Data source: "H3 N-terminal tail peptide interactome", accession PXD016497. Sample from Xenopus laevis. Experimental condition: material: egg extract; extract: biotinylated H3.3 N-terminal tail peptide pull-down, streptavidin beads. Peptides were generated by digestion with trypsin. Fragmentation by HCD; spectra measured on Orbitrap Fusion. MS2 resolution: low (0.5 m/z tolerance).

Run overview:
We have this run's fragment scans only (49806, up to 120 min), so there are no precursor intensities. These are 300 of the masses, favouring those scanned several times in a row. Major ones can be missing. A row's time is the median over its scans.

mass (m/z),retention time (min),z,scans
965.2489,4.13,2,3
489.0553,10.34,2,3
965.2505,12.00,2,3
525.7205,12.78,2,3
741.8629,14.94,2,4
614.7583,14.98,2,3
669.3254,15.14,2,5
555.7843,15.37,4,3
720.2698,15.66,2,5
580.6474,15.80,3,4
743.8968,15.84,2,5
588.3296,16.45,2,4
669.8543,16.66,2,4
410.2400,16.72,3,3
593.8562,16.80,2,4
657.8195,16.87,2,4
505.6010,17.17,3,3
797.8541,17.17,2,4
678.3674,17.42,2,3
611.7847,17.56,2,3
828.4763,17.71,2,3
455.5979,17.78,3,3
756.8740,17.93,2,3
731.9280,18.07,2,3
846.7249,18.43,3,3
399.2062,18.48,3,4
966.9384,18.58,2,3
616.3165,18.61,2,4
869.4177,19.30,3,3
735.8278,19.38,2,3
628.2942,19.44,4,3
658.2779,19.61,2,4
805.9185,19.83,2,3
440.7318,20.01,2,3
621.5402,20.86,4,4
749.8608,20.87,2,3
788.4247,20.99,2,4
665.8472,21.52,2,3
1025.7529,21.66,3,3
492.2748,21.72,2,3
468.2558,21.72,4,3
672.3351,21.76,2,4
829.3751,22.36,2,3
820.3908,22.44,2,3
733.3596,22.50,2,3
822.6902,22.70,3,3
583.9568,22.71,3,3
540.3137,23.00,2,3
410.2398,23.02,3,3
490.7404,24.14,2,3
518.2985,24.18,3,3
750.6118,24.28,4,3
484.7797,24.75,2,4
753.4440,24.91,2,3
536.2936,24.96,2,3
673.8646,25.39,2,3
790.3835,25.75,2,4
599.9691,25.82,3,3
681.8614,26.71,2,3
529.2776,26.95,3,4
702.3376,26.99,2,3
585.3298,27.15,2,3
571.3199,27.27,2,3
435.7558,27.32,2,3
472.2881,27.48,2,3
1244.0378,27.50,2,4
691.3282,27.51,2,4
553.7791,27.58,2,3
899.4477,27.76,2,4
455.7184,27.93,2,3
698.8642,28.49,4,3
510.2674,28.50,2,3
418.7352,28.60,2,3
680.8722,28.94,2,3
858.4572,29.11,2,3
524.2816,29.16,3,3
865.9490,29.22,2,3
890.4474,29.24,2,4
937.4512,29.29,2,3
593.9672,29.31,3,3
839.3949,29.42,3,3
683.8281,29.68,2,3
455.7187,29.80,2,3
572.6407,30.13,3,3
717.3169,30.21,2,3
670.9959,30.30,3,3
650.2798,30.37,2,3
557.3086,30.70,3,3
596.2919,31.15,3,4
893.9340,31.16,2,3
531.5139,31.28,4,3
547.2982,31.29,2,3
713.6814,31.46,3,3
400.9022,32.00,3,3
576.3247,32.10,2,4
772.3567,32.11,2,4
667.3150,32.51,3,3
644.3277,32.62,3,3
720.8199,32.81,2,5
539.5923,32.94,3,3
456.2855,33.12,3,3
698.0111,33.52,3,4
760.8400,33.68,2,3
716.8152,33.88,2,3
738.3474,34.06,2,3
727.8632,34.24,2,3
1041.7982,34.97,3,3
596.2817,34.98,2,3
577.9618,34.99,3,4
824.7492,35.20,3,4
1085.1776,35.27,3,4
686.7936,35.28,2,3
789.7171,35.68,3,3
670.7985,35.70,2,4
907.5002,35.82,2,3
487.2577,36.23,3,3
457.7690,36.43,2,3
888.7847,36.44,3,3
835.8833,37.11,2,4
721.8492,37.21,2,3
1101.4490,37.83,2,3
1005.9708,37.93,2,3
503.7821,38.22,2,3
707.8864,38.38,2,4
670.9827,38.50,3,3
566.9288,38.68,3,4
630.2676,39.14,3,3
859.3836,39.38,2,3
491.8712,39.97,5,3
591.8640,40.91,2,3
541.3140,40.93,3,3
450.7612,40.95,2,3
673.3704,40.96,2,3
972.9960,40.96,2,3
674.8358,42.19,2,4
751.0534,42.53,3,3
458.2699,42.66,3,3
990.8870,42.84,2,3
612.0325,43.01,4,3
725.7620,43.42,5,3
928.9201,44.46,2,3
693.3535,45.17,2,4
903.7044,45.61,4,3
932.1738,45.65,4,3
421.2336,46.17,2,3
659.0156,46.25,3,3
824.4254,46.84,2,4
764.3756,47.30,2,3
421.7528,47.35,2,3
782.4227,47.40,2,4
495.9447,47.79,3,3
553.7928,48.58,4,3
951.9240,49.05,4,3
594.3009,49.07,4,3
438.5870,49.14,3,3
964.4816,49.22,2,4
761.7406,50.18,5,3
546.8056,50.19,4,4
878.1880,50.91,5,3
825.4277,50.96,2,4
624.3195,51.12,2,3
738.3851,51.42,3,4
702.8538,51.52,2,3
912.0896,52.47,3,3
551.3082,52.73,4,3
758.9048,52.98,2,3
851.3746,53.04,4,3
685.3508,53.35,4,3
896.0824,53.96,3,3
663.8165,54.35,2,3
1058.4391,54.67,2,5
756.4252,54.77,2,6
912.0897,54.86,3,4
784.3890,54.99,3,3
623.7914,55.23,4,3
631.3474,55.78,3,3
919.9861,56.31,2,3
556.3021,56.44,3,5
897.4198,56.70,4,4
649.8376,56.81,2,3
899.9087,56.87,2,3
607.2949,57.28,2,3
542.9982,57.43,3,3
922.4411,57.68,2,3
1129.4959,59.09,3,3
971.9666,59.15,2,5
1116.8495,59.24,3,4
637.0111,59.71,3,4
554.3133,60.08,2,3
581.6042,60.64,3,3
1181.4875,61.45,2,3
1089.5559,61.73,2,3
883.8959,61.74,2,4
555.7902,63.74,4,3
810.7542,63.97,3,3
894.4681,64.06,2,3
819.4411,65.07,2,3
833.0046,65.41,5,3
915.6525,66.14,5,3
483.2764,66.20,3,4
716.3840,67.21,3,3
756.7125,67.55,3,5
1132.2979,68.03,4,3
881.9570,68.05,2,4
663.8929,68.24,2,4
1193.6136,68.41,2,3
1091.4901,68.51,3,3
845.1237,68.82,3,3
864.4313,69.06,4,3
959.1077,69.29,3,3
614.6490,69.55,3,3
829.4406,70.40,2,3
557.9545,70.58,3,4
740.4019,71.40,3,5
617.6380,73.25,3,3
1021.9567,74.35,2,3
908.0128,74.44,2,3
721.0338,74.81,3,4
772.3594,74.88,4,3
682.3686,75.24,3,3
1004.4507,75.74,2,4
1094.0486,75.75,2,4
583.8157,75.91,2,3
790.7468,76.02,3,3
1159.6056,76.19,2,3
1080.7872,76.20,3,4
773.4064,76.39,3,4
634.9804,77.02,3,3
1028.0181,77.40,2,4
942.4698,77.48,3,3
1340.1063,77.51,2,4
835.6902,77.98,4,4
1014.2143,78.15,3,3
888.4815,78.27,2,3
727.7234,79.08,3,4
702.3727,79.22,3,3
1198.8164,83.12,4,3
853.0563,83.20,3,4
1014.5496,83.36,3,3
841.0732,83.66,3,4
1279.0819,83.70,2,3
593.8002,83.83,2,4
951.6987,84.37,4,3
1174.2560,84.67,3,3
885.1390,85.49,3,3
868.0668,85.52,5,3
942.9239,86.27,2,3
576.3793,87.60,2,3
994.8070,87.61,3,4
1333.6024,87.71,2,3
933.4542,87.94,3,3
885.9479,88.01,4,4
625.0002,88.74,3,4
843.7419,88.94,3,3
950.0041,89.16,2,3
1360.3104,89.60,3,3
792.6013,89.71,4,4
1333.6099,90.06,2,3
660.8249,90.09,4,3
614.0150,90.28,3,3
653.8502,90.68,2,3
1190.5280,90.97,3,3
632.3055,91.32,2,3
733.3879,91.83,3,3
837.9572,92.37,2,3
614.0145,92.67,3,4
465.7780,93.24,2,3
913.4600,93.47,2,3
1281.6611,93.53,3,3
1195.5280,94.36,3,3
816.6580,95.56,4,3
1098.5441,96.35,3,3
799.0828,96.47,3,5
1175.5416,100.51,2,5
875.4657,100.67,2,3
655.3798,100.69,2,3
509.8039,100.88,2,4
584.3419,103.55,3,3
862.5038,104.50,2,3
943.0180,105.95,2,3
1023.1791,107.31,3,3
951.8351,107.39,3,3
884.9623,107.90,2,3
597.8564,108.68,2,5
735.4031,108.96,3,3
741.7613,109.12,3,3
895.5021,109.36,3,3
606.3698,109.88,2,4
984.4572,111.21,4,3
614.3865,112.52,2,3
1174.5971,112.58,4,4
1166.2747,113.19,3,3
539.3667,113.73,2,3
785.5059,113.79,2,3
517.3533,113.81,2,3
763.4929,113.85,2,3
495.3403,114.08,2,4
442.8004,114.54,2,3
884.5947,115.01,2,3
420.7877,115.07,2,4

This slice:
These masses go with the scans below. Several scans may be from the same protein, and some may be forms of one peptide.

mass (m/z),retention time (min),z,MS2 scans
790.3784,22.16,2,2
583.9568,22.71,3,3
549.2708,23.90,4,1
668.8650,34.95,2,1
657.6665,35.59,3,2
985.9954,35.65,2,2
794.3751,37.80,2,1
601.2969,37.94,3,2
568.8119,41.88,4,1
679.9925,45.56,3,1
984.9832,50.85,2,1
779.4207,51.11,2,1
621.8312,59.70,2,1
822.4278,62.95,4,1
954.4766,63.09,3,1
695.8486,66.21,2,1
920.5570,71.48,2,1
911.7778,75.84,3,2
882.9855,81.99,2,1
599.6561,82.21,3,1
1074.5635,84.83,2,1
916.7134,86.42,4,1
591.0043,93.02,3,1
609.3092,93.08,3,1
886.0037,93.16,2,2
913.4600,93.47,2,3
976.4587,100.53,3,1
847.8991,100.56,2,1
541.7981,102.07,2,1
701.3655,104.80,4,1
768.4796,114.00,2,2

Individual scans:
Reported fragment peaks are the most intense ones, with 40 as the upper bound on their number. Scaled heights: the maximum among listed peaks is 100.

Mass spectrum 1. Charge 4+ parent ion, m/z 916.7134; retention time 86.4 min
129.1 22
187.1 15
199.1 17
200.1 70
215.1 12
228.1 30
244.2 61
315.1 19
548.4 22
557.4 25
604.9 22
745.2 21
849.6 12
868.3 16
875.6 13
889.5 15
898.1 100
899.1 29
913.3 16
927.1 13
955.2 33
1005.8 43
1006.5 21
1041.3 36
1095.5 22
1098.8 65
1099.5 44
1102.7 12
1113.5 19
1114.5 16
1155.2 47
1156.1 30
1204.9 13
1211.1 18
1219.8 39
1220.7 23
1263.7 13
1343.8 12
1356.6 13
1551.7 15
Assigned peaks:
- 129.1: y_1-H2O
- 200.1: a_2
- 215.1: y_4^2
- 228.1: b_2
- 244.2: y_2
- 315.1: y_3
- 548.4: b_10-H2O^2
- 557.4: b_10^2
- 604.9: b_11-H2O^2
- 745.2: b_6
- 849.6: y_15^2
- 898.1: y_16^2
- 913.3: b_8
- 955.2: y_17^2
- 1005.8: y_18^2
- 1041.3: y_19^2
- 1095.5: b_10-H2O
- 1098.8: y_20^2
- 1102.7: y_30^3
- 1113.5: b_10
- 1114.5: b_10 M+1
- 1155.2: y_21^2
- 1219.8: y_22^2
Call: NIMEKEPAVTIEIDATNPGYDAWRSTGLYLAPK
Conf.: 0.99

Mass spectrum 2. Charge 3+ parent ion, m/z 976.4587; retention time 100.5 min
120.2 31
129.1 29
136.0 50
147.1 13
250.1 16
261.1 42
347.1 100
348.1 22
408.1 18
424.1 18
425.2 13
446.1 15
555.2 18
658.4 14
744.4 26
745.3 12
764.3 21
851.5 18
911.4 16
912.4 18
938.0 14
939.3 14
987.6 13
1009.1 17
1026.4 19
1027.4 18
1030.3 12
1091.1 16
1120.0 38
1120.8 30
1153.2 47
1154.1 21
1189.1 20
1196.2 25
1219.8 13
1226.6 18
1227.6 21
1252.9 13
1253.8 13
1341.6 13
Assigned peaks:
- 120.2: immonium F
- 129.1: y_1-H2O
- 136.0: immonium Y
- 147.1: y_1
- 250.1: y_2
- 261.1: b_2
- 347.1: y_3
- 424.1: b_3
- 446.1: y_4
- 744.4: b_12^2
- 764.3: y_8
- 851.5: b_14^2
- 911.4: y_9
- 1009.1: b_17^2
- 1026.4: y_10
- 1030.3: b_8
- 1189.1: b_21-H2O^2
- 1226.6: y_12
- 1227.6: b_10-NH3
- 1252.9: y_23^2
- 1341.6: y_13
Call: [Acetyl]-AFYEDYKALTKDVDSLDFSGSSVPCK
Conf.: 0.99

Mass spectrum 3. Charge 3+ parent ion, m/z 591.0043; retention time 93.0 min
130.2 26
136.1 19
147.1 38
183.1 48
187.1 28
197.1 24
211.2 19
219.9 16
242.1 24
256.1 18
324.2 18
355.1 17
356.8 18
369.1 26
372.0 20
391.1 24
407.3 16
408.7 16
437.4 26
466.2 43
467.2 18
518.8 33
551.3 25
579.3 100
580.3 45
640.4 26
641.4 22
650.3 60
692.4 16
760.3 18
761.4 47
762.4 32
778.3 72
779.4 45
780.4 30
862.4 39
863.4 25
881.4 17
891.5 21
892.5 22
Assigned peaks:
- 147.1: y_1
- 183.1: a_2
- 211.2: b_2
- 242.1: y_2-H2O
- 369.1: b_4
- 407.3: y_3
- 466.2: b_5
- 467.2: b_5 M+1
- 551.3: a_6
- 579.3: b_6
- 580.3: b_6 M+1
- 650.3: y_5
- 692.4: b_7
- 760.3: y_6-H2O
- 761.4: b_8-H2O or y_6-NH3
- 778.3: y_6
- 862.4: b_9-H2O
- 863.4: b_9-H2O M+1
- 891.5: y_7
Call: LPASPIISTIQDQFIK
Conf.: 0.99

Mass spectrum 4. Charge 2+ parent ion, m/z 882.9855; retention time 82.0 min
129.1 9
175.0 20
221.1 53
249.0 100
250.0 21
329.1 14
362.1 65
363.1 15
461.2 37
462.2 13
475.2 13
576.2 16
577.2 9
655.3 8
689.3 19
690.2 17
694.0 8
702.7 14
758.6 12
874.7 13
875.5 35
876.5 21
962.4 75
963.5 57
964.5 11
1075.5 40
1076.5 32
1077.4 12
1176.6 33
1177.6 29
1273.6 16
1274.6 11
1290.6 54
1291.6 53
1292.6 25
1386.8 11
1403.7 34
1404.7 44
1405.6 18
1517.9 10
Assigned peaks:
- 175.0: y_1
- 221.1: a_2
- 249.0: b_2
- 362.1: b_3
- 363.1: b_3 M+1
- 461.2: y_4
- 462.2: y_4 M+1
- 475.2: b_4
- 576.2: y_5
- 689.3: y_6
- 702.7: y_12^2
- 875.5: y_7
- 876.5: y_7 M+1
- 962.4: y_8
- 963.5: y_8 M+1
- 1075.5: y_9
- 1176.6: y_10
- 1177.6: y_10 M+1
- 1273.6: y_11-NH3
- 1274.6: y_11-NH3 M+1
- 1290.6: y_11
- 1291.6: y_11 M+1
- 1403.7: y_12
Call: TFILNTISWLDTGKR
Conf.: 0.99

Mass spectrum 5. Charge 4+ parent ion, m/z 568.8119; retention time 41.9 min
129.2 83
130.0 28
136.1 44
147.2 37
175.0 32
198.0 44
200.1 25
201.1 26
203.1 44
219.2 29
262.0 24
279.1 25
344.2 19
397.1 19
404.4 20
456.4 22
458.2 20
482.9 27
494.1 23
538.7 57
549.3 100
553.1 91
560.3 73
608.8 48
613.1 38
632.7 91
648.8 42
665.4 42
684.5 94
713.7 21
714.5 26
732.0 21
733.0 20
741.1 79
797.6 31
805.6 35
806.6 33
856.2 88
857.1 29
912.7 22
Assigned peaks:
- 175.0: y_1
- 201.1: y_3^2
- 279.1: b_2
- 549.3: y_9^2
- 608.8: y_16^3
- 632.7: y_17^3
- 648.8: y_11^2
- 665.4: y_18^3
- 684.5: y_12^2
- 714.5: y_19^3
- 732.0: y_13-H2O^2
- 741.1: y_13^2
- 805.6: y_14^2
- 856.2: y_15^2
- 912.7: y_16^2
Call: MM[Oxidation]VAITELAAKPAKFPRPER
Conf.: 0.75
Could also be: M[Oxidation]MVAITELAAKPAKFPRPER, 0.25

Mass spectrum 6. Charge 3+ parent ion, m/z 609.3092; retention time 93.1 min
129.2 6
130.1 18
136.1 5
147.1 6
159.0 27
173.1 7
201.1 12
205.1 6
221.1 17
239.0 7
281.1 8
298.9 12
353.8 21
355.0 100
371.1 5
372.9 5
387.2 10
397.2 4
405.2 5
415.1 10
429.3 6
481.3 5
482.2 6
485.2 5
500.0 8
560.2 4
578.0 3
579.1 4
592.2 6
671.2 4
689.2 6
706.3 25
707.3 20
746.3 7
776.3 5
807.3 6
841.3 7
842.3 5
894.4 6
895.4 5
Assigned peaks:
- 130.1: y_1-NH3
- 136.1: immonium Y
- 147.1: y_1
- 159.0: immonium W
- 205.1: b_2
- 353.8: y_6^2
- 387.2: b_4-H2O
- 405.2: b_4
- 481.3: y_4
- 592.2: y_5-NH3
- 706.3: y_6
- 746.3: b_7
- 807.3: y_7
- 894.4: y_8
Call: FGISILDWSTPQGNYK
Conf.: 0.99

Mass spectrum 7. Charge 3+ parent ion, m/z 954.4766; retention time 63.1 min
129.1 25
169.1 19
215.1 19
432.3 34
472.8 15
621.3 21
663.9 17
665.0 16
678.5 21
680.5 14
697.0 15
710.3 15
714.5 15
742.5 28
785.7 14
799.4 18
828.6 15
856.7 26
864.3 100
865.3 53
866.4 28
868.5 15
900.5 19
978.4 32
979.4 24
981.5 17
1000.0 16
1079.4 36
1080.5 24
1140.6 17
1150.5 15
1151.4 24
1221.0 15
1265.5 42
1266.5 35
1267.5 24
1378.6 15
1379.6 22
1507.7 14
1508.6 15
Assigned peaks:
- 215.1: a_2
- 432.3: y_3
- 621.3: b_11^2
- 710.3: y_5
- 742.5: b_13^2
- 799.4: b_14^2
- 856.7: b_15^2
- 864.3: y_7
- 865.3: y_7 M+1
- 978.4: y_8
- 979.4: y_8 M+1
- 1079.4: y_9
- 1080.5: y_9 M+1
- 1140.6: b_10
- 1150.5: y_10
- 1265.5: y_11
- 1266.5: y_11 M+1
- 1378.6: y_12
- 1507.7: y_13
- 1508.6: y_13 M+1
Call: KNIMEKEPAVTIEIDATNPGYDAWR
Conf.: 0.90

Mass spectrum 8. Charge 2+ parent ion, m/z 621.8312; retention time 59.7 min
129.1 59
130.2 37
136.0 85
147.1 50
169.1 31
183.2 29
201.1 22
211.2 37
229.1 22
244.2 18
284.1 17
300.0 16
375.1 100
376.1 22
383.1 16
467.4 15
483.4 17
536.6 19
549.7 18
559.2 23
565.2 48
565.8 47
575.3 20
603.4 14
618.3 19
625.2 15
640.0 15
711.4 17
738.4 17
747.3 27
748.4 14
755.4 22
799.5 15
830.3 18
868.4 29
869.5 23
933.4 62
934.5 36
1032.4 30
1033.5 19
Assigned peaks:
- 129.1: y_1-H2O
- 147.1: y_1
- 183.2: a_2
- 211.2: b_2
- 375.1: y_3
- 376.1: y_3 M+1
- 467.4: y_7^2
- 483.4: b_8^2
- 565.2: y_9^2
- 618.3: y_5
- 625.2: b_5
- 747.3: y_6
- 748.4: y_6 M+1
- 868.4: b_7
- 933.4: y_7
- 934.5: y_7 M+1
- 1032.4: y_8
- 1033.5: y_8 M+1
Call: LPVWEKDPMK
Conf.: 0.99

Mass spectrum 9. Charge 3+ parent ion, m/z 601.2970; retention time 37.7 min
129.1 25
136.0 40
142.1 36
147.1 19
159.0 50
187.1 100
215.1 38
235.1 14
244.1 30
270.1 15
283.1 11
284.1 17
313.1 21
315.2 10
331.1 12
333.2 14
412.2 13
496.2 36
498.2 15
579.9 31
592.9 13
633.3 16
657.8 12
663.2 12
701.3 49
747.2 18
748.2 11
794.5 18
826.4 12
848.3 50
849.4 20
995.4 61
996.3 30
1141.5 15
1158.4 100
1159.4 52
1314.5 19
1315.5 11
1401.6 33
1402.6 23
Assigned peaks:
- 129.1: y_1-H2O
- 136.0: immonium Y
- 147.1: y_1
- 187.1: a_2
- 215.1: b_2
- 284.1: b_3-H2O
- 333.2: y_3
- 496.2: y_4
- 498.2: y_8^2
- 579.9: y_9^2
- 633.3: y_5
- 657.8: y_11^2
- 701.3: y_12^2
- 747.2: y_6
- 748.2: y_6 M+1
- 794.5: y_14^2
- 848.3: y_7
- 849.4: y_7 M+1
- 995.4: y_8
- 996.3: y_8 M+1
- 1141.5: y_9-NH3
- 1158.4: y_9
- 1159.4: y_9 M+1
- 1314.5: y_11
- 1315.5: y_11 M+1
- 1401.6: y_12
- 1402.6: y_12 M+1
Call: ITSVSGVYFTNHYGEK
Conf.: 0.99

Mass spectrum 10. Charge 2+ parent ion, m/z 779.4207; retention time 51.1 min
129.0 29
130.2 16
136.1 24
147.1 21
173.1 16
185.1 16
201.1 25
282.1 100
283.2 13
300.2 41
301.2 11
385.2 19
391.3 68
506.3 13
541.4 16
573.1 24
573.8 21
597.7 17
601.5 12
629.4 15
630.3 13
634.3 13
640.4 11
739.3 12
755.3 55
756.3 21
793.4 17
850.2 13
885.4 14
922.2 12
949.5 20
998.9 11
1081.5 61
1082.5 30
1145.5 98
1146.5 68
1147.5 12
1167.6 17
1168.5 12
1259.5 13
Assigned peaks:
- 129.0: y_1-H2O
- 147.1: y_1
- 173.1: a_2
- 201.1: b_2
- 282.1: b_3-H2O
- 300.2: b_3
- 391.3: y_3
- 506.3: y_4
- 634.3: y_5
- 949.5: y_7
- 1145.5: y_9
- 1146.5: y_9 M+1
- 1167.6: b_10
- 1168.5: b_10 M+1
Call: LSVLPVWEKDPM[Oxidation]K
Conf.: 0.99

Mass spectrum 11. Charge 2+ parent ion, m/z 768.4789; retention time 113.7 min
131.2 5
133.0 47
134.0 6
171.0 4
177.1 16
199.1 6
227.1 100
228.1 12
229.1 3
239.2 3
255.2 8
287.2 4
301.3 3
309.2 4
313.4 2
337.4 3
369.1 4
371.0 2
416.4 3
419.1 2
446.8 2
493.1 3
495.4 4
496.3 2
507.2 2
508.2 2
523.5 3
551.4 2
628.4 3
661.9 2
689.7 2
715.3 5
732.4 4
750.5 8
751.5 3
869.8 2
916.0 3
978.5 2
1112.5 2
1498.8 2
Assigned peaks: none
Call: unassigned

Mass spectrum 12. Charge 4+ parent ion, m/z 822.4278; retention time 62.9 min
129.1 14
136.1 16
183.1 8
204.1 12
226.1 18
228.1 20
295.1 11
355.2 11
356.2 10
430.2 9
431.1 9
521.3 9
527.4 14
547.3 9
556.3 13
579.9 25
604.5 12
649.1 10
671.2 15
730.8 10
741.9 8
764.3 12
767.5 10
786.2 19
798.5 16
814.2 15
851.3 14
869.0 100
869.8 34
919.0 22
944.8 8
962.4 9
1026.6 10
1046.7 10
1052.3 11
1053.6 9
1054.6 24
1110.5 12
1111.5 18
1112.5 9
Assigned peaks:
- 129.1: y_1-H2O
- 204.1: y_2
- 228.1: b_2
- 521.3: y_5
- 527.4: y_10^2
- 579.9: y_17^3
- 671.2: b_6
- 786.2: y_7
- 869.0: y_17^2
- 1026.6: b_9
- 1053.6: y_10 or b_19^2
- 1110.5: y_11
Call: INPFKAPEEPQSLVPQENSAGPGLHQAFVGK
Conf.: 0.90

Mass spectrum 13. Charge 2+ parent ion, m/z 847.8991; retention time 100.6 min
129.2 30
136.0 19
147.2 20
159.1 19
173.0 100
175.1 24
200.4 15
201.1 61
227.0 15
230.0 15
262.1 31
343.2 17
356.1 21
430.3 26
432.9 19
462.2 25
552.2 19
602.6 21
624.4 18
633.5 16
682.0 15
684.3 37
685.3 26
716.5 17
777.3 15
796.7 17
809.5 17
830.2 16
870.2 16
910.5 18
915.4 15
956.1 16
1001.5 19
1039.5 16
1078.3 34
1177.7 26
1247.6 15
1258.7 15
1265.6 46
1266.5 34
Assigned peaks:
- 129.2: y_1-H2O
- 147.2: y_1
- 173.0: a_2
- 201.1: b_2
- 262.1: y_2
- 430.3: b_4
- 462.2: y_3-H2O
- 624.4: y_10-H2O^2
- 633.5: y_10^2
- 682.0: y_11-H2O^2
- 684.3: y_5
- 910.5: y_7
- 1039.5: y_8
- 1247.6: y_10-H2O
- 1265.6: y_10
- 1266.5: y_10 M+1
Call: SLNDPEELLGFW[Dioxidation]DK
Conf.: 0.85

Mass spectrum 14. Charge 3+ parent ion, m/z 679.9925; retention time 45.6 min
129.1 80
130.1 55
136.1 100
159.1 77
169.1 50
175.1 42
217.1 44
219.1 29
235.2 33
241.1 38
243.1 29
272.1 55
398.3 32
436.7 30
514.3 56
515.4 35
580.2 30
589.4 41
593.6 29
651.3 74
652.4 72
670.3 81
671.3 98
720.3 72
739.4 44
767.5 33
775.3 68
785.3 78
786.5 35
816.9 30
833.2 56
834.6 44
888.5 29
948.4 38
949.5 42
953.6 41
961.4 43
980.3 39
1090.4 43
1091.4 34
Assigned peaks:
- 136.1: immonium Y
- 175.1: y_1
- 235.2: a_2
- 272.1: y_2
- 514.3: y_4
- 670.3: y_6
- 720.3: b_6
- 785.3: y_7
- 786.5: y_7 M+1
- 888.5: y_15^2
- 948.4: y_8
- 961.4: b_8
- 1090.4: b_9
- 1091.4: b_9 M+1
Call: DFTRAELQEYDGVQNPR
Conf.: 0.99

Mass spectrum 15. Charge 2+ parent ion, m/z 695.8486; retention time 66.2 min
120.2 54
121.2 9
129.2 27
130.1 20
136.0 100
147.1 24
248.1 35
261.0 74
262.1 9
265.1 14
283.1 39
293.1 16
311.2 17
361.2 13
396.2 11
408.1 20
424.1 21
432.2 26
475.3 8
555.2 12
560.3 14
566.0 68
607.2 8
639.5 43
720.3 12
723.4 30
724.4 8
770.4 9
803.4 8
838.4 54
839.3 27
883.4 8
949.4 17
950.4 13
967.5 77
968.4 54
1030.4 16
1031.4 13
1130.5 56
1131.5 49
Compared with scan 2, this peptide measures about 1536.67 Da lighter. Shared peaks include scan 2's b_2, b_3, b_8 and y_1.
Assigned peaks:
- 120.2: immonium F
- 136.0: immonium Y
- 147.1: y_1
- 248.1: y_2
- 261.0: b_2
- 361.2: y_3
- 396.2: a_3
- 424.1: b_3
- 432.2: y_4
- 475.3: y_8-H2O^2
- 560.3: y_5
- 566.0: y_9^2
- 639.5: y_10^2
- 723.4: y_6
- 724.4: y_6 M+1
- 838.4: y_7
- 839.3: y_7 M+1
- 949.4: y_8-H2O
- 967.5: y_8
- 968.4: y_8 M+1
- 1030.4: b_8
- 1031.4: b_8 M+1
- 1130.5: y_9
- 1131.5: y_9 M+1
Call: [Acetyl]-AFYEDYKALTK
Conf.: 0.99

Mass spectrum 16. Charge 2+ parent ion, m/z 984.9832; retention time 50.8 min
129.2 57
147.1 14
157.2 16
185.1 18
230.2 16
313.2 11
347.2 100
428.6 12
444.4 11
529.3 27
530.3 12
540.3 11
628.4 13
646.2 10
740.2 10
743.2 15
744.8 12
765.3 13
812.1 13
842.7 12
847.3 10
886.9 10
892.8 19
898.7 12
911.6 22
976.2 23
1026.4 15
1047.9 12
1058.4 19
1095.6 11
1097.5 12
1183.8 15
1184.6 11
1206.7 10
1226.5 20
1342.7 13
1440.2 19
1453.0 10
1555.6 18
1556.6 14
Against scan 2, this peptide measures about 958.40 Da lighter. Shared peaks include scan 2's y_1, y_3, y_9, y_10 and y_12.
Assigned peaks:
- 129.2: y_1-H2O
- 147.1: y_1
- 157.2: a_2
- 185.1: b_2
- 347.2: y_3
- 529.3: b_5
- 530.3: b_5 M+1
- 628.4: b_6
- 743.2: b_7
- 842.7: y_16^2
- 892.8: y_17^2
- 911.6: y_9
- 976.2: p-H2O^2
- 1026.4: y_10
- 1058.4: b_10
- 1226.5: y_12
- 1555.6: y_15
- 1556.6: y_15 M+1
Call: ALTKDVDSLDFSGSSVPCK
Conf.: 0.99

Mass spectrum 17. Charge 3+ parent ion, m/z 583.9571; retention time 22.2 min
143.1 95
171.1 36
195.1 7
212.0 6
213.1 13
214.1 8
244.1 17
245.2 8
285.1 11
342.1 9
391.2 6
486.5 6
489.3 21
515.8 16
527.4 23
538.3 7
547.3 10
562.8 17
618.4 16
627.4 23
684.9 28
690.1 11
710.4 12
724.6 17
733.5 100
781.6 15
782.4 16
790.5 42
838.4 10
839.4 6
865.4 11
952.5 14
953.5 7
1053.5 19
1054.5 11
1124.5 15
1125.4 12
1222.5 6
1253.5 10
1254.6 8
Assigned peaks:
- 143.1: a_2
- 171.1: b_2
- 244.1: y_2
- 285.1: b_3
- 391.2: y_3
- 489.3: y_12^3
- 527.4: y_8^2
- 547.3: y_4
- 562.8: y_9^2
- 618.4: y_10-H2O^2
- 627.4: y_10^2
- 684.9: y_11^2
- 710.4: y_5
- 733.5: y_12^2
- 790.5: y_13^2
- 838.4: y_6
- 839.4: y_6 M+1
- 952.5: y_7
- 953.5: y_7 M+1
- 1053.5: y_8
- 1054.5: y_8 M+1
- 1124.5: y_9
- 1125.4: y_9 M+1
- 1253.5: y_10
- 1254.6: y_10 M+1
Call: AVNPDEATNQYRFPK
Conf.: 0.99

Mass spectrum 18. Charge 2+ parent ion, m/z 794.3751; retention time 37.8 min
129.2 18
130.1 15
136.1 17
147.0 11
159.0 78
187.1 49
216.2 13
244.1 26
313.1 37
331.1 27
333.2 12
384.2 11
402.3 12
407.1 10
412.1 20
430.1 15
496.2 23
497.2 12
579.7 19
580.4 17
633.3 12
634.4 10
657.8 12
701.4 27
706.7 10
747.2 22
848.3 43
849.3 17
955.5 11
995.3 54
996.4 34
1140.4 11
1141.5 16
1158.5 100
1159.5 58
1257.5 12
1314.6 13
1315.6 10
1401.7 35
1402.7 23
Against scan 9, this peptide measures about 214.13 Da lighter. Shared peaks include scan 9's y_7, y_8, y_9, y_9^2, y_11, y_11^2, y_12 and y_12^2.
Assigned peaks:
- 136.1: immonium Y
- 147.0: y_1
- 159.0: a_2
- 187.1: b_2
- 313.1: b_4-H2O
- 331.1: b_4
- 333.2: y_3
- 412.1: b_5-H2O
- 430.1: b_5
- 496.2: y_4
- 579.7: y_9^2
- 633.3: y_5
- 657.8: y_11^2
- 701.4: y_12^2
- 747.2: y_6
- 848.3: y_7
- 849.3: y_7 M+1
- 995.3: y_8
- 996.4: y_8 M+1
- 1140.4: y_9-H2O
- 1141.5: y_9-NH3
- 1158.5: y_9
- 1159.5: y_9 M+1
- 1257.5: y_10
- 1314.6: y_11
- 1315.6: y_11 M+1
- 1401.7: y_12
- 1402.7: y_12 M+1
Call: SVSGVYFTNHYGEK
Conf.: 0.99

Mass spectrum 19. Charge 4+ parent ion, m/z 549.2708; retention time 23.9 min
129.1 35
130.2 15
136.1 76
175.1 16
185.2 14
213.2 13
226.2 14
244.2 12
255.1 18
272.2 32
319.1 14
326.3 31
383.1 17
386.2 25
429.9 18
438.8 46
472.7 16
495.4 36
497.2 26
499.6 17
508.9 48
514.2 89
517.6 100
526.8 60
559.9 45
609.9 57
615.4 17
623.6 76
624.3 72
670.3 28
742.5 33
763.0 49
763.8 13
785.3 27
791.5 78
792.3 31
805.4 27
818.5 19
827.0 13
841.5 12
Relative to scan 14, the neutral mass is about 156.10 Da heavier. Shared peaks include that scan's y_1, y_4, y_6 and y_7.
Assigned peaks:
- 129.1: a_1
- 136.1: immonium Y
- 175.1: y_1
- 244.2: a_2
- 255.1: b_2-NH3 or y_2-NH3
- 272.2: y_2 or b_2
- 386.2: y_3
- 438.8: b_7^2
- 495.4: b_8^2
- 497.2: y_4-NH3
- 508.9: b_12^3
- 514.2: y_4
- 623.6: b_10^2
- 670.3: y_6
- 763.0: b_12^2
- 785.3: y_7
- 791.5: b_13^2
Call: RDFTRAELQEYDGVQNPR
Conf.: 0.99

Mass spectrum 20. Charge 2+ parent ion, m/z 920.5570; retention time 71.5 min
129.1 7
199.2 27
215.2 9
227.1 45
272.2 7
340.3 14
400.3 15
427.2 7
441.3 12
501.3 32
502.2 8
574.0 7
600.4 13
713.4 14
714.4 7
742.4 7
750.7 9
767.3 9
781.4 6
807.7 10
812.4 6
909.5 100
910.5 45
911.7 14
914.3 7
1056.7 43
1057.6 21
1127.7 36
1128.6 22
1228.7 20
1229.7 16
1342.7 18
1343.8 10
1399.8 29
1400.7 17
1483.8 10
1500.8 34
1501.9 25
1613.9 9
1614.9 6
Assigned peaks:
- 129.1: y_1-H2O
- 199.2: a_2
- 227.1: b_2
- 340.3: b_3
- 400.3: y_3
- 441.3: b_4
- 501.3: y_4
- 502.2: y_4 M+1
- 600.4: y_5
- 713.4: y_6 or b_7
- 750.7: y_14^2
- 807.7: y_15^2
- 812.4: y_7
- 909.5: y_8
- 910.5: y_8 M+1
- 1056.7: y_9
- 1057.6: y_9 M+1
- 1127.7: y_10
- 1128.6: y_10 M+1
- 1228.7: y_11
- 1229.7: y_11 M+1
- 1342.7: y_12
- 1343.8: y_12 M+1
- 1399.8: y_13
- 1400.7: y_13 M+1
- 1483.8: y_14-NH3
- 1500.8: y_14
- 1501.9: y_14 M+1
- 1613.9: y_15
- 1614.9: y_15 M+1
Call: LLITGNTAFPVLVTPRK
Conf.: 0.99

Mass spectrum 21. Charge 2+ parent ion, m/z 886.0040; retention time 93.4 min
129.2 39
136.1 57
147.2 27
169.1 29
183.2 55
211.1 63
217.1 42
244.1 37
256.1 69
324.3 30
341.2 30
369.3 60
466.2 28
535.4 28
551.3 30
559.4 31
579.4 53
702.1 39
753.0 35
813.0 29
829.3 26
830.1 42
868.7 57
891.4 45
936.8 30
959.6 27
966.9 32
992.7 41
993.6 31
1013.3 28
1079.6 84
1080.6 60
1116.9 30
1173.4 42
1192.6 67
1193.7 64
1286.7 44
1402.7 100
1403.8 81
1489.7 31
Same neutral mass as scan 3, in a different charge state and at about the same time. The peaks in common include scan 3's b_2, b_4, b_5, b_6, y_1 and y_7.
Assigned peaks:
- 129.2: y_1-H2O
- 147.2: y_1
- 183.2: a_2
- 211.1: b_2
- 341.2: a_4
- 369.3: b_4
- 466.2: b_5
- 535.4: y_4
- 579.4: b_6
- 702.1: y_12^2
- 829.3: y_15^2
- 891.4: y_7
- 992.7: y_8
- 1079.6: y_9
- 1080.6: y_9 M+1
- 1192.6: y_10
- 1402.7: y_12
- 1403.8: y_12 M+1
- 1489.7: y_13
Call: LPASPIISTIQDQFIK
Conf.: 0.99

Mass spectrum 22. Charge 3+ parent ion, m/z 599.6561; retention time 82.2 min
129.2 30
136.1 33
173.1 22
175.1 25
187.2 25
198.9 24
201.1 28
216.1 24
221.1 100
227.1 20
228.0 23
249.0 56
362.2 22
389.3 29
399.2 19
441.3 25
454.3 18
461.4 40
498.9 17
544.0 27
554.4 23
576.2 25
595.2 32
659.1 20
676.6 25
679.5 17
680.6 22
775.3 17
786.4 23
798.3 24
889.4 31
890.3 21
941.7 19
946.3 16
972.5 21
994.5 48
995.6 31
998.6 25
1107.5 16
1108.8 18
Compared with scan 4, this peptide measures about 31.99 Da heavier. The peaks in common include scan 4's b_2, b_3, y_1, y_4 and y_5. Moved by the same mass: that scan's y_8 to 994.5, y_9 to 1107.5.
Assigned peaks:
- 175.1: y_1
- 221.1: a_2
- 249.0: b_2
- 362.2: b_3
- 454.3: y_7^2
- 461.4: y_4
- 554.4: y_9^2
- 576.2: y_5
- 775.3: y_13^2
- 994.5: y_8
- 995.6: y_8 M+1
- 1107.5: y_9
Call: TFILNTISW[Dioxidation]LDTGKR
Conf.: 0.85

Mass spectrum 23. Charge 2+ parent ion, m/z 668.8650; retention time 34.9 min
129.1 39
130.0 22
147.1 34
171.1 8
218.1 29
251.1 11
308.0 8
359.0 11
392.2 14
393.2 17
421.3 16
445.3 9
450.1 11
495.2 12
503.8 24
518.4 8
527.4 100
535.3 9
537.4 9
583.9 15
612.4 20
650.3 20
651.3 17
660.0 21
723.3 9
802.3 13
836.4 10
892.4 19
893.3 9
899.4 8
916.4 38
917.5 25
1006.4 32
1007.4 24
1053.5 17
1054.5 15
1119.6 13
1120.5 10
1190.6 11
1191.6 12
Assigned peaks:
- 129.1: y_1-H2O
- 147.1: y_1
- 171.1: b_2
- 218.1: y_2
- 421.3: b_4
- 445.3: y_4
- 503.8: b_9^2
- 518.4: y_9-H2O^2 or b_5-NH3
- 527.4: y_9^2
- 535.3: b_5
- 583.9: y_10^2
- 612.4: y_11^2
- 650.3: b_6
- 660.0: p-H2O^2
- 802.3: y_7
- 892.4: b_8
- 893.3: b_8 M+1
- 899.4: y_8-NH3
- 916.4: y_8
- 917.5: y_8 M+1
- 1006.4: b_9
- 1007.4: b_9 M+1
- 1053.5: y_9
- 1119.6: b_10
- 1120.5: b_10 M+1
- 1190.6: b_11
Call: IGIHNDLENLAK
Conf.: 0.99

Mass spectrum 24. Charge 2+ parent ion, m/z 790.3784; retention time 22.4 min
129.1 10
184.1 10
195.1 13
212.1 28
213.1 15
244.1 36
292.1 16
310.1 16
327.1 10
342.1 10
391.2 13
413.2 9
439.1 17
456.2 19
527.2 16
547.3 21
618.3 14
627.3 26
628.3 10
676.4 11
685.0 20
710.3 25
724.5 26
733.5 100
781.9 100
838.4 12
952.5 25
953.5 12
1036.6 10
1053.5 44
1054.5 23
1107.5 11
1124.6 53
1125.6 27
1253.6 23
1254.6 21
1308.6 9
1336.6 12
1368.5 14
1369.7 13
Against scan 17, this peptide measures about 170.11 Da lighter. Shared peaks include that scan's y_6, y_7, y_8, y_9, y_10, y_10^2, y_11^2 and y_12^2.
Assigned peaks:
- 129.1: y_1-H2O
- 184.1: a_2
- 195.1: b_2-NH3
- 212.1: b_2
- 244.1: y_2
- 310.1: b_3-NH3
- 327.1: b_3
- 391.2: y_3
- 439.1: b_4-NH3
- 456.2: b_4
- 527.2: b_5
- 547.3: y_4
- 618.3: y_10-H2O^2
- 627.3: y_10^2
- 685.0: y_11^2
- 710.3: y_5
- 724.5: y_12-H2O^2
- 733.5: y_12^2
- 838.4: y_6
- 952.5: y_7
- 953.5: y_7 M+1
- 1053.5: y_8
- 1054.5: y_8 M+1
- 1107.5: y_9-NH3
- 1124.6: y_9
- 1125.6: y_9 M+1
- 1253.6: y_10
- 1254.6: y_10 M+1
- 1308.6: a_11
- 1336.6: b_11
- 1368.5: y_11
- 1369.7: y_11 M+1
Call: NPDEATNQYRFPK
Conf.: 0.99

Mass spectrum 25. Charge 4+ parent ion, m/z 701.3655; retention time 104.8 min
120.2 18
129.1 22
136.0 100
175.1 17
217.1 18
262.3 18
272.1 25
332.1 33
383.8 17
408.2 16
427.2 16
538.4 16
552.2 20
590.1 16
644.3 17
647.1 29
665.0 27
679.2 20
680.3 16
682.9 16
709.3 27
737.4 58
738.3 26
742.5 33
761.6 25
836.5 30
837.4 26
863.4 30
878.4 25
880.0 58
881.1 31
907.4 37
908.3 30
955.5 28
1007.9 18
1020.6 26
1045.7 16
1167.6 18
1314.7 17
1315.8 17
Assigned peaks:
- 120.2: immonium F
- 136.0: immonium Y
- 175.1: y_1
- 272.1: y_2
- 552.2: b_5
- 737.4: y_7
- 738.3: y_7 M+1
- 836.5: y_8
- 863.4: b_8-H2O
- 880.0: y_16^2
- 907.4: y_9
- 1020.6: y_10
- 1167.6: y_11
- 1314.7: y_12 or b_24^2
Call: AHQNTLESYPSFLFFLAVGGLTHPR
Conf.: 0.99

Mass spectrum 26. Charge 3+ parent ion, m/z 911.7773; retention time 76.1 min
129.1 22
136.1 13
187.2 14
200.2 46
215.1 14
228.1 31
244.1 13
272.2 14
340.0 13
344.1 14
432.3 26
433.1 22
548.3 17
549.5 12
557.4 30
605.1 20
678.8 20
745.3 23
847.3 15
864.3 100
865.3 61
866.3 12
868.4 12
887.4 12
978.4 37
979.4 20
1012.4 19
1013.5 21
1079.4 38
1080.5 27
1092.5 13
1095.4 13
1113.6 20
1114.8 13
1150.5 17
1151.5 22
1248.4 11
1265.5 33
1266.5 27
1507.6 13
Compared with scan 7, the neutral mass is about 128.10 Da lighter. The peaks in common include that scan's y_3, y_7, y_8, y_9, y_10, y_11 and y_13. Moved by the same mass, divided by the ion's charge: scan 7's b_11^2 to 557.4 (b_10^2 here), b_13^2 to 678.8 (b_12^2 here).
Assigned peaks:
- 136.1: immonium Y
- 200.2: a_2
- 228.1: b_2
- 344.1: y_2-NH3
- 432.3: y_3
- 557.4: b_10^2
- 678.8: b_12^2
- 745.3: b_6
- 847.3: y_7-NH3
- 864.3: y_7
- 865.3: y_7 M+1
- 978.4: y_8
- 979.4: y_8 M+1
- 1012.4: b_9 or b_19^2
- 1079.4: y_9
- 1080.5: y_9 M+1
- 1113.6: b_10
- 1150.5: y_10
- 1151.5: b_21^2
- 1248.4: y_11-NH3
- 1265.5: y_11
- 1266.5: y_11 M+1
- 1507.6: y_13
Call: NIMEKEPAVTIEIDATNPGYDAWR
Conf.: 0.99

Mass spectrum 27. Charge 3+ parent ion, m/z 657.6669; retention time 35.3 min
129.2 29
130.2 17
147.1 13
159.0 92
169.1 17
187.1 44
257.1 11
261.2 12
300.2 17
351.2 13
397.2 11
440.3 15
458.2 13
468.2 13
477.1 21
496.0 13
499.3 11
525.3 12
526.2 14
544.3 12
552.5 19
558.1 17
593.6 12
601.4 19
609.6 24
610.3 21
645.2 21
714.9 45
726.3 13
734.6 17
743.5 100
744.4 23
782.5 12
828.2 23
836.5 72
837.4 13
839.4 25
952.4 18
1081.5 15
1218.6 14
Assigned peaks:
- 147.1: y_1
- 159.0: immonium W
- 169.1: b_2-H2O
- 187.1: b_2
- 257.1: y_2-H2O
- 300.2: b_3
- 458.2: a_4
- 477.1: y_8^2 or y_12^3
- 496.0: y_13^3
- 525.3: b_5-H2O
- 558.1: y_14^3 or b_10-H2O^2
- 645.2: y_5
- 714.9: y_12^2
- 734.6: y_13-H2O^2
- 743.5: y_13^2
- 782.5: y_6
- 836.5: y_14^2
- 839.4: y_7
- 952.4: y_8
- 1081.5: y_9
- 1218.6: y_10
Call: EGLWGPIHELGHNQQQK
Conf.: 0.99

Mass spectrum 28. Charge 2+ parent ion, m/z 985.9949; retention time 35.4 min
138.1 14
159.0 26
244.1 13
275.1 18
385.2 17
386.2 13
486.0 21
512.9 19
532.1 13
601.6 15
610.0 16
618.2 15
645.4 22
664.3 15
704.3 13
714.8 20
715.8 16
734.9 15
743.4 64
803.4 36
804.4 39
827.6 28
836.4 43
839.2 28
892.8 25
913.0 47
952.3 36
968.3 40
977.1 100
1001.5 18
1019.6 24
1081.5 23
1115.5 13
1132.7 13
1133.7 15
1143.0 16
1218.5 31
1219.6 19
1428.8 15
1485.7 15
Same neutral mass as scan 27, in a different charge state and at about the same time. Shared peaks include scan 27's y_5, y_7, y_8, y_9, y_10, y_12^2, y_13^2 and y_14^2.
Assigned peaks:
- 275.1: y_2
- 385.2: y_3-H2O
- 486.0: b_4
- 610.0: y_10^2
- 645.4: y_5
- 714.8: y_12^2
- 743.4: y_13^2
- 827.6: y_14-H2O^2
- 836.4: y_14^2
- 839.2: y_7
- 892.8: y_15^2
- 913.0: b_16^2
- 952.3: y_8
- 977.1: p-H2O^2
- 1001.5: b_9-H2O
- 1019.6: b_9
- 1081.5: y_9
- 1132.7: b_10
- 1218.5: y_10
- 1219.6: y_10 M+1
- 1428.8: y_12
- 1485.7: y_13
Call: EGLWGPIHELGHNQQQK
Conf.: 0.99

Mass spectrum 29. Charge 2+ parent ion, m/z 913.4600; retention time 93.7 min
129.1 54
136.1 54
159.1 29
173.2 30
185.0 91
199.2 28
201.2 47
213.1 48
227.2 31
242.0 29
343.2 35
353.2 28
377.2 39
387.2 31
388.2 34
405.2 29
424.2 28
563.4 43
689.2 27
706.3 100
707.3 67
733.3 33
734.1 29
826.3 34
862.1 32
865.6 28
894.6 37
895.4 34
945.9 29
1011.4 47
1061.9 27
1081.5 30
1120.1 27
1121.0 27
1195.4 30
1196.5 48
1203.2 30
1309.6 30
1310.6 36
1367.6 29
The same neutral mass as scan 6, at another charge. Recurring here: scan 6's b_4, y_6 and y_8.
Assigned peaks:
- 129.1: y_1-H2O
- 136.1: immonium Y
- 159.1: immonium W
- 377.2: a_4
- 387.2: b_4-H2O
- 405.2: b_4
- 424.2: y_3
- 706.3: y_6
- 894.6: y_8
- 1195.4: y_10
Call: FGISILDWSTPQGNYK
Conf.: 0.90

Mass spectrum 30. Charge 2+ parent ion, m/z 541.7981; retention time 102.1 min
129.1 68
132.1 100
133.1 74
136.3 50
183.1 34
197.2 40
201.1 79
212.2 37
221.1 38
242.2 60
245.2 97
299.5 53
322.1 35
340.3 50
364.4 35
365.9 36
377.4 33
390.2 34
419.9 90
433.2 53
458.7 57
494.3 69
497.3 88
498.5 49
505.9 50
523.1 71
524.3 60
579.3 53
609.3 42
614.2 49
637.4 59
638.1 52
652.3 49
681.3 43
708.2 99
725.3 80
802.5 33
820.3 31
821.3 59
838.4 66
Assigned peaks:
- 132.1: y_1
- 136.3: immonium Y
- 245.2: y_2
- 340.3: y_3-H2O
- 725.3: b_7
- 838.4: b_8
Call: QTFGYGALLL
Conf.: 0.80

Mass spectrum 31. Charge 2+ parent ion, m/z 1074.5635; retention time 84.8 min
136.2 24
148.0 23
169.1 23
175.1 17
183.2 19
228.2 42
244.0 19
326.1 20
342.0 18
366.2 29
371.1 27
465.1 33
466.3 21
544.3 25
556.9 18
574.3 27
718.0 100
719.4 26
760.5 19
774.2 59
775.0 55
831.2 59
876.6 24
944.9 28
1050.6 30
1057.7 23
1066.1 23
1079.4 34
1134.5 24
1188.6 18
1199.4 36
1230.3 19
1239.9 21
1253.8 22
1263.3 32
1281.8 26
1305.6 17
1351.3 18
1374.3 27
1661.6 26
Assigned peaks: none
Call: no peptide assigned

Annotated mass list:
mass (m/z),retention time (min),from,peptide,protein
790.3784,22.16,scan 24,NPDEATNQYRFPK,TRPM8 channel-associated factor homolog (A0A1L8GZZ1)
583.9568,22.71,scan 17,AVNPDEATNQYRFPK,TRPM8 channel-associated factor homolog (A0A1L8GZZ1)
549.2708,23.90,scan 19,RDFTRAELQEYDGVQNPR,pgrmc1.L
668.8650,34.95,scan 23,IGIHNDLENLAK,TRPM8 channel-associated factor homolog (A0A1L8GZZ1)
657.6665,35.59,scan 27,EGLWGPIHELGHNQQQK,TRPM8 channel-associated factor homolog (A0A1L8GZZ1)
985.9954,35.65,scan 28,EGLWGPIHELGHNQQQK,TRPM8 channel-associated factor homolog (A0A1L8GZZ1)
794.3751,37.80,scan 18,SVSGVYFTNHYGEK,TRPM8 channel-associated factor homolog (A0A1L8GZZ1)
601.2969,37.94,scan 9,ITSVSGVYFTNHYGEK,TRPM8 channel-associated factor homolog (A0A1L8GZZ1)
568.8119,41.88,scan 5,MM[Oxidation]VAITELAAKPAKFPRPER (site uncertain),TRPM8 channel-associated factor homolog (A0A1L8GZZ1)
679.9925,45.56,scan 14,DFTRAELQEYDGVQNPR,pgrmc1.L
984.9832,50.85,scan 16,ALTKDVDSLDFSGSSVPCK,TRPM8 channel-associated factor homolog (A0A1L8GZZ1)
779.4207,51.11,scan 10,LSVLPVWEKDPM[Oxidation]K,TRPM8 channel-associated factor homolog (A0A1L8GZZ1)
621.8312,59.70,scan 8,LPVWEKDPMK,TRPM8 channel-associated factor homolog (A0A1L8GZZ1)
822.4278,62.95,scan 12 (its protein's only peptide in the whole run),INPFKAPEEPQSLVPQENSAGPGLHQAFVGK,zyx (rests on one peptide)
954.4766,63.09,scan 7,KNIMEKEPAVTIEIDATNPGYDAWR,TRPM8 channel-associated factor homolog (A0A1L8GZZ1)
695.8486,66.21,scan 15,[Acetyl]-AFYEDYKALTK,TRPM8 channel-associated factor homolog (A0A1L8GZZ1)
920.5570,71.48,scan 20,LLITGNTAFPVLVTPRK,TRPM8 channel-associated factor homolog (A0A1L8GZZ1)
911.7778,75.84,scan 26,NIMEKEPAVTIEIDATNPGYDAWR,TRPM8 channel-associated factor homolog (A0A1L8GZZ1)
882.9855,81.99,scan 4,TFILNTISWLDTGKR,TRPM8 channel-associated factor homolog (A0A1L8GZZ1)
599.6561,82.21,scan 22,TFILNTISW[Dioxidation]LDTGKR,TRPM8 channel-associated factor homolog (A0A1L8GZZ1)
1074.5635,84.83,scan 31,unknown,-
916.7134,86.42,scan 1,NIMEKEPAVTIEIDATNPGYDAWRSTGLYLAPK,TRPM8 channel-associated factor homolog (A0A1L8GZZ1)
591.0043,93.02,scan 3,LPASPIISTIQDQFIK,TRPM8 channel-associated factor homolog (A0A1L8GZZ1)
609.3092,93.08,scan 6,FGISILDWSTPQGNYK,TRPM8 channel-associated factor homolog (A0A1L8GZZ1)
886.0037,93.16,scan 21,LPASPIISTIQDQFIK,TRPM8 channel-associated factor homolog (A0A1L8GZZ1)
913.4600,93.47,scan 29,FGISILDWSTPQGNYK,TRPM8 channel-associated factor homolog (A0A1L8GZZ1)
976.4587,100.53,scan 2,[Acetyl]-AFYEDYKALTKDVDSLDFSGSSVPCK,TRPM8 channel-associated factor homolog (A0A1L8GZZ1)
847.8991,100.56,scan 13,SLNDPEELLGFW[Dioxidation]DK,TRPM8 channel-associated factor homolog (A0A1L8GZZ1)
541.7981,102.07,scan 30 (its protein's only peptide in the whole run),QTFGYGALLL (uncertain),"ahsa1.L, if the peptide is right (rests on one peptide)"
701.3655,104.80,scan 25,AHQNTLESYPSFLFFLAVGGLTHPR,a variant or close relative of mgst3.S
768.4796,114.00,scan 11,unknown,-

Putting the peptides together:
- Scans 1, 2, 3, 4, 5, 6, 7, 8, 9, 10, 13, 15, 16, 17, 18, 20, 21, 22, 23, 24, 26, 27, 28 and 29: 20 peptides of TRPM8 channel-associated factor homolog (LOC108711268, A0A1L8GZZ1). These scans cover residues 2-44, 173-188, 279-293, 296-307, 382-412, 448-463, 505-538, 664-697, 734-750 and 884-896 of its 904 residues.
- Scans 14 and 19: 2 peptides of Membrane-associated progesterone receptor component 1 (pgrmc1.L, Q6GQL5). These scans cover residues 52-69 of its 177 residues.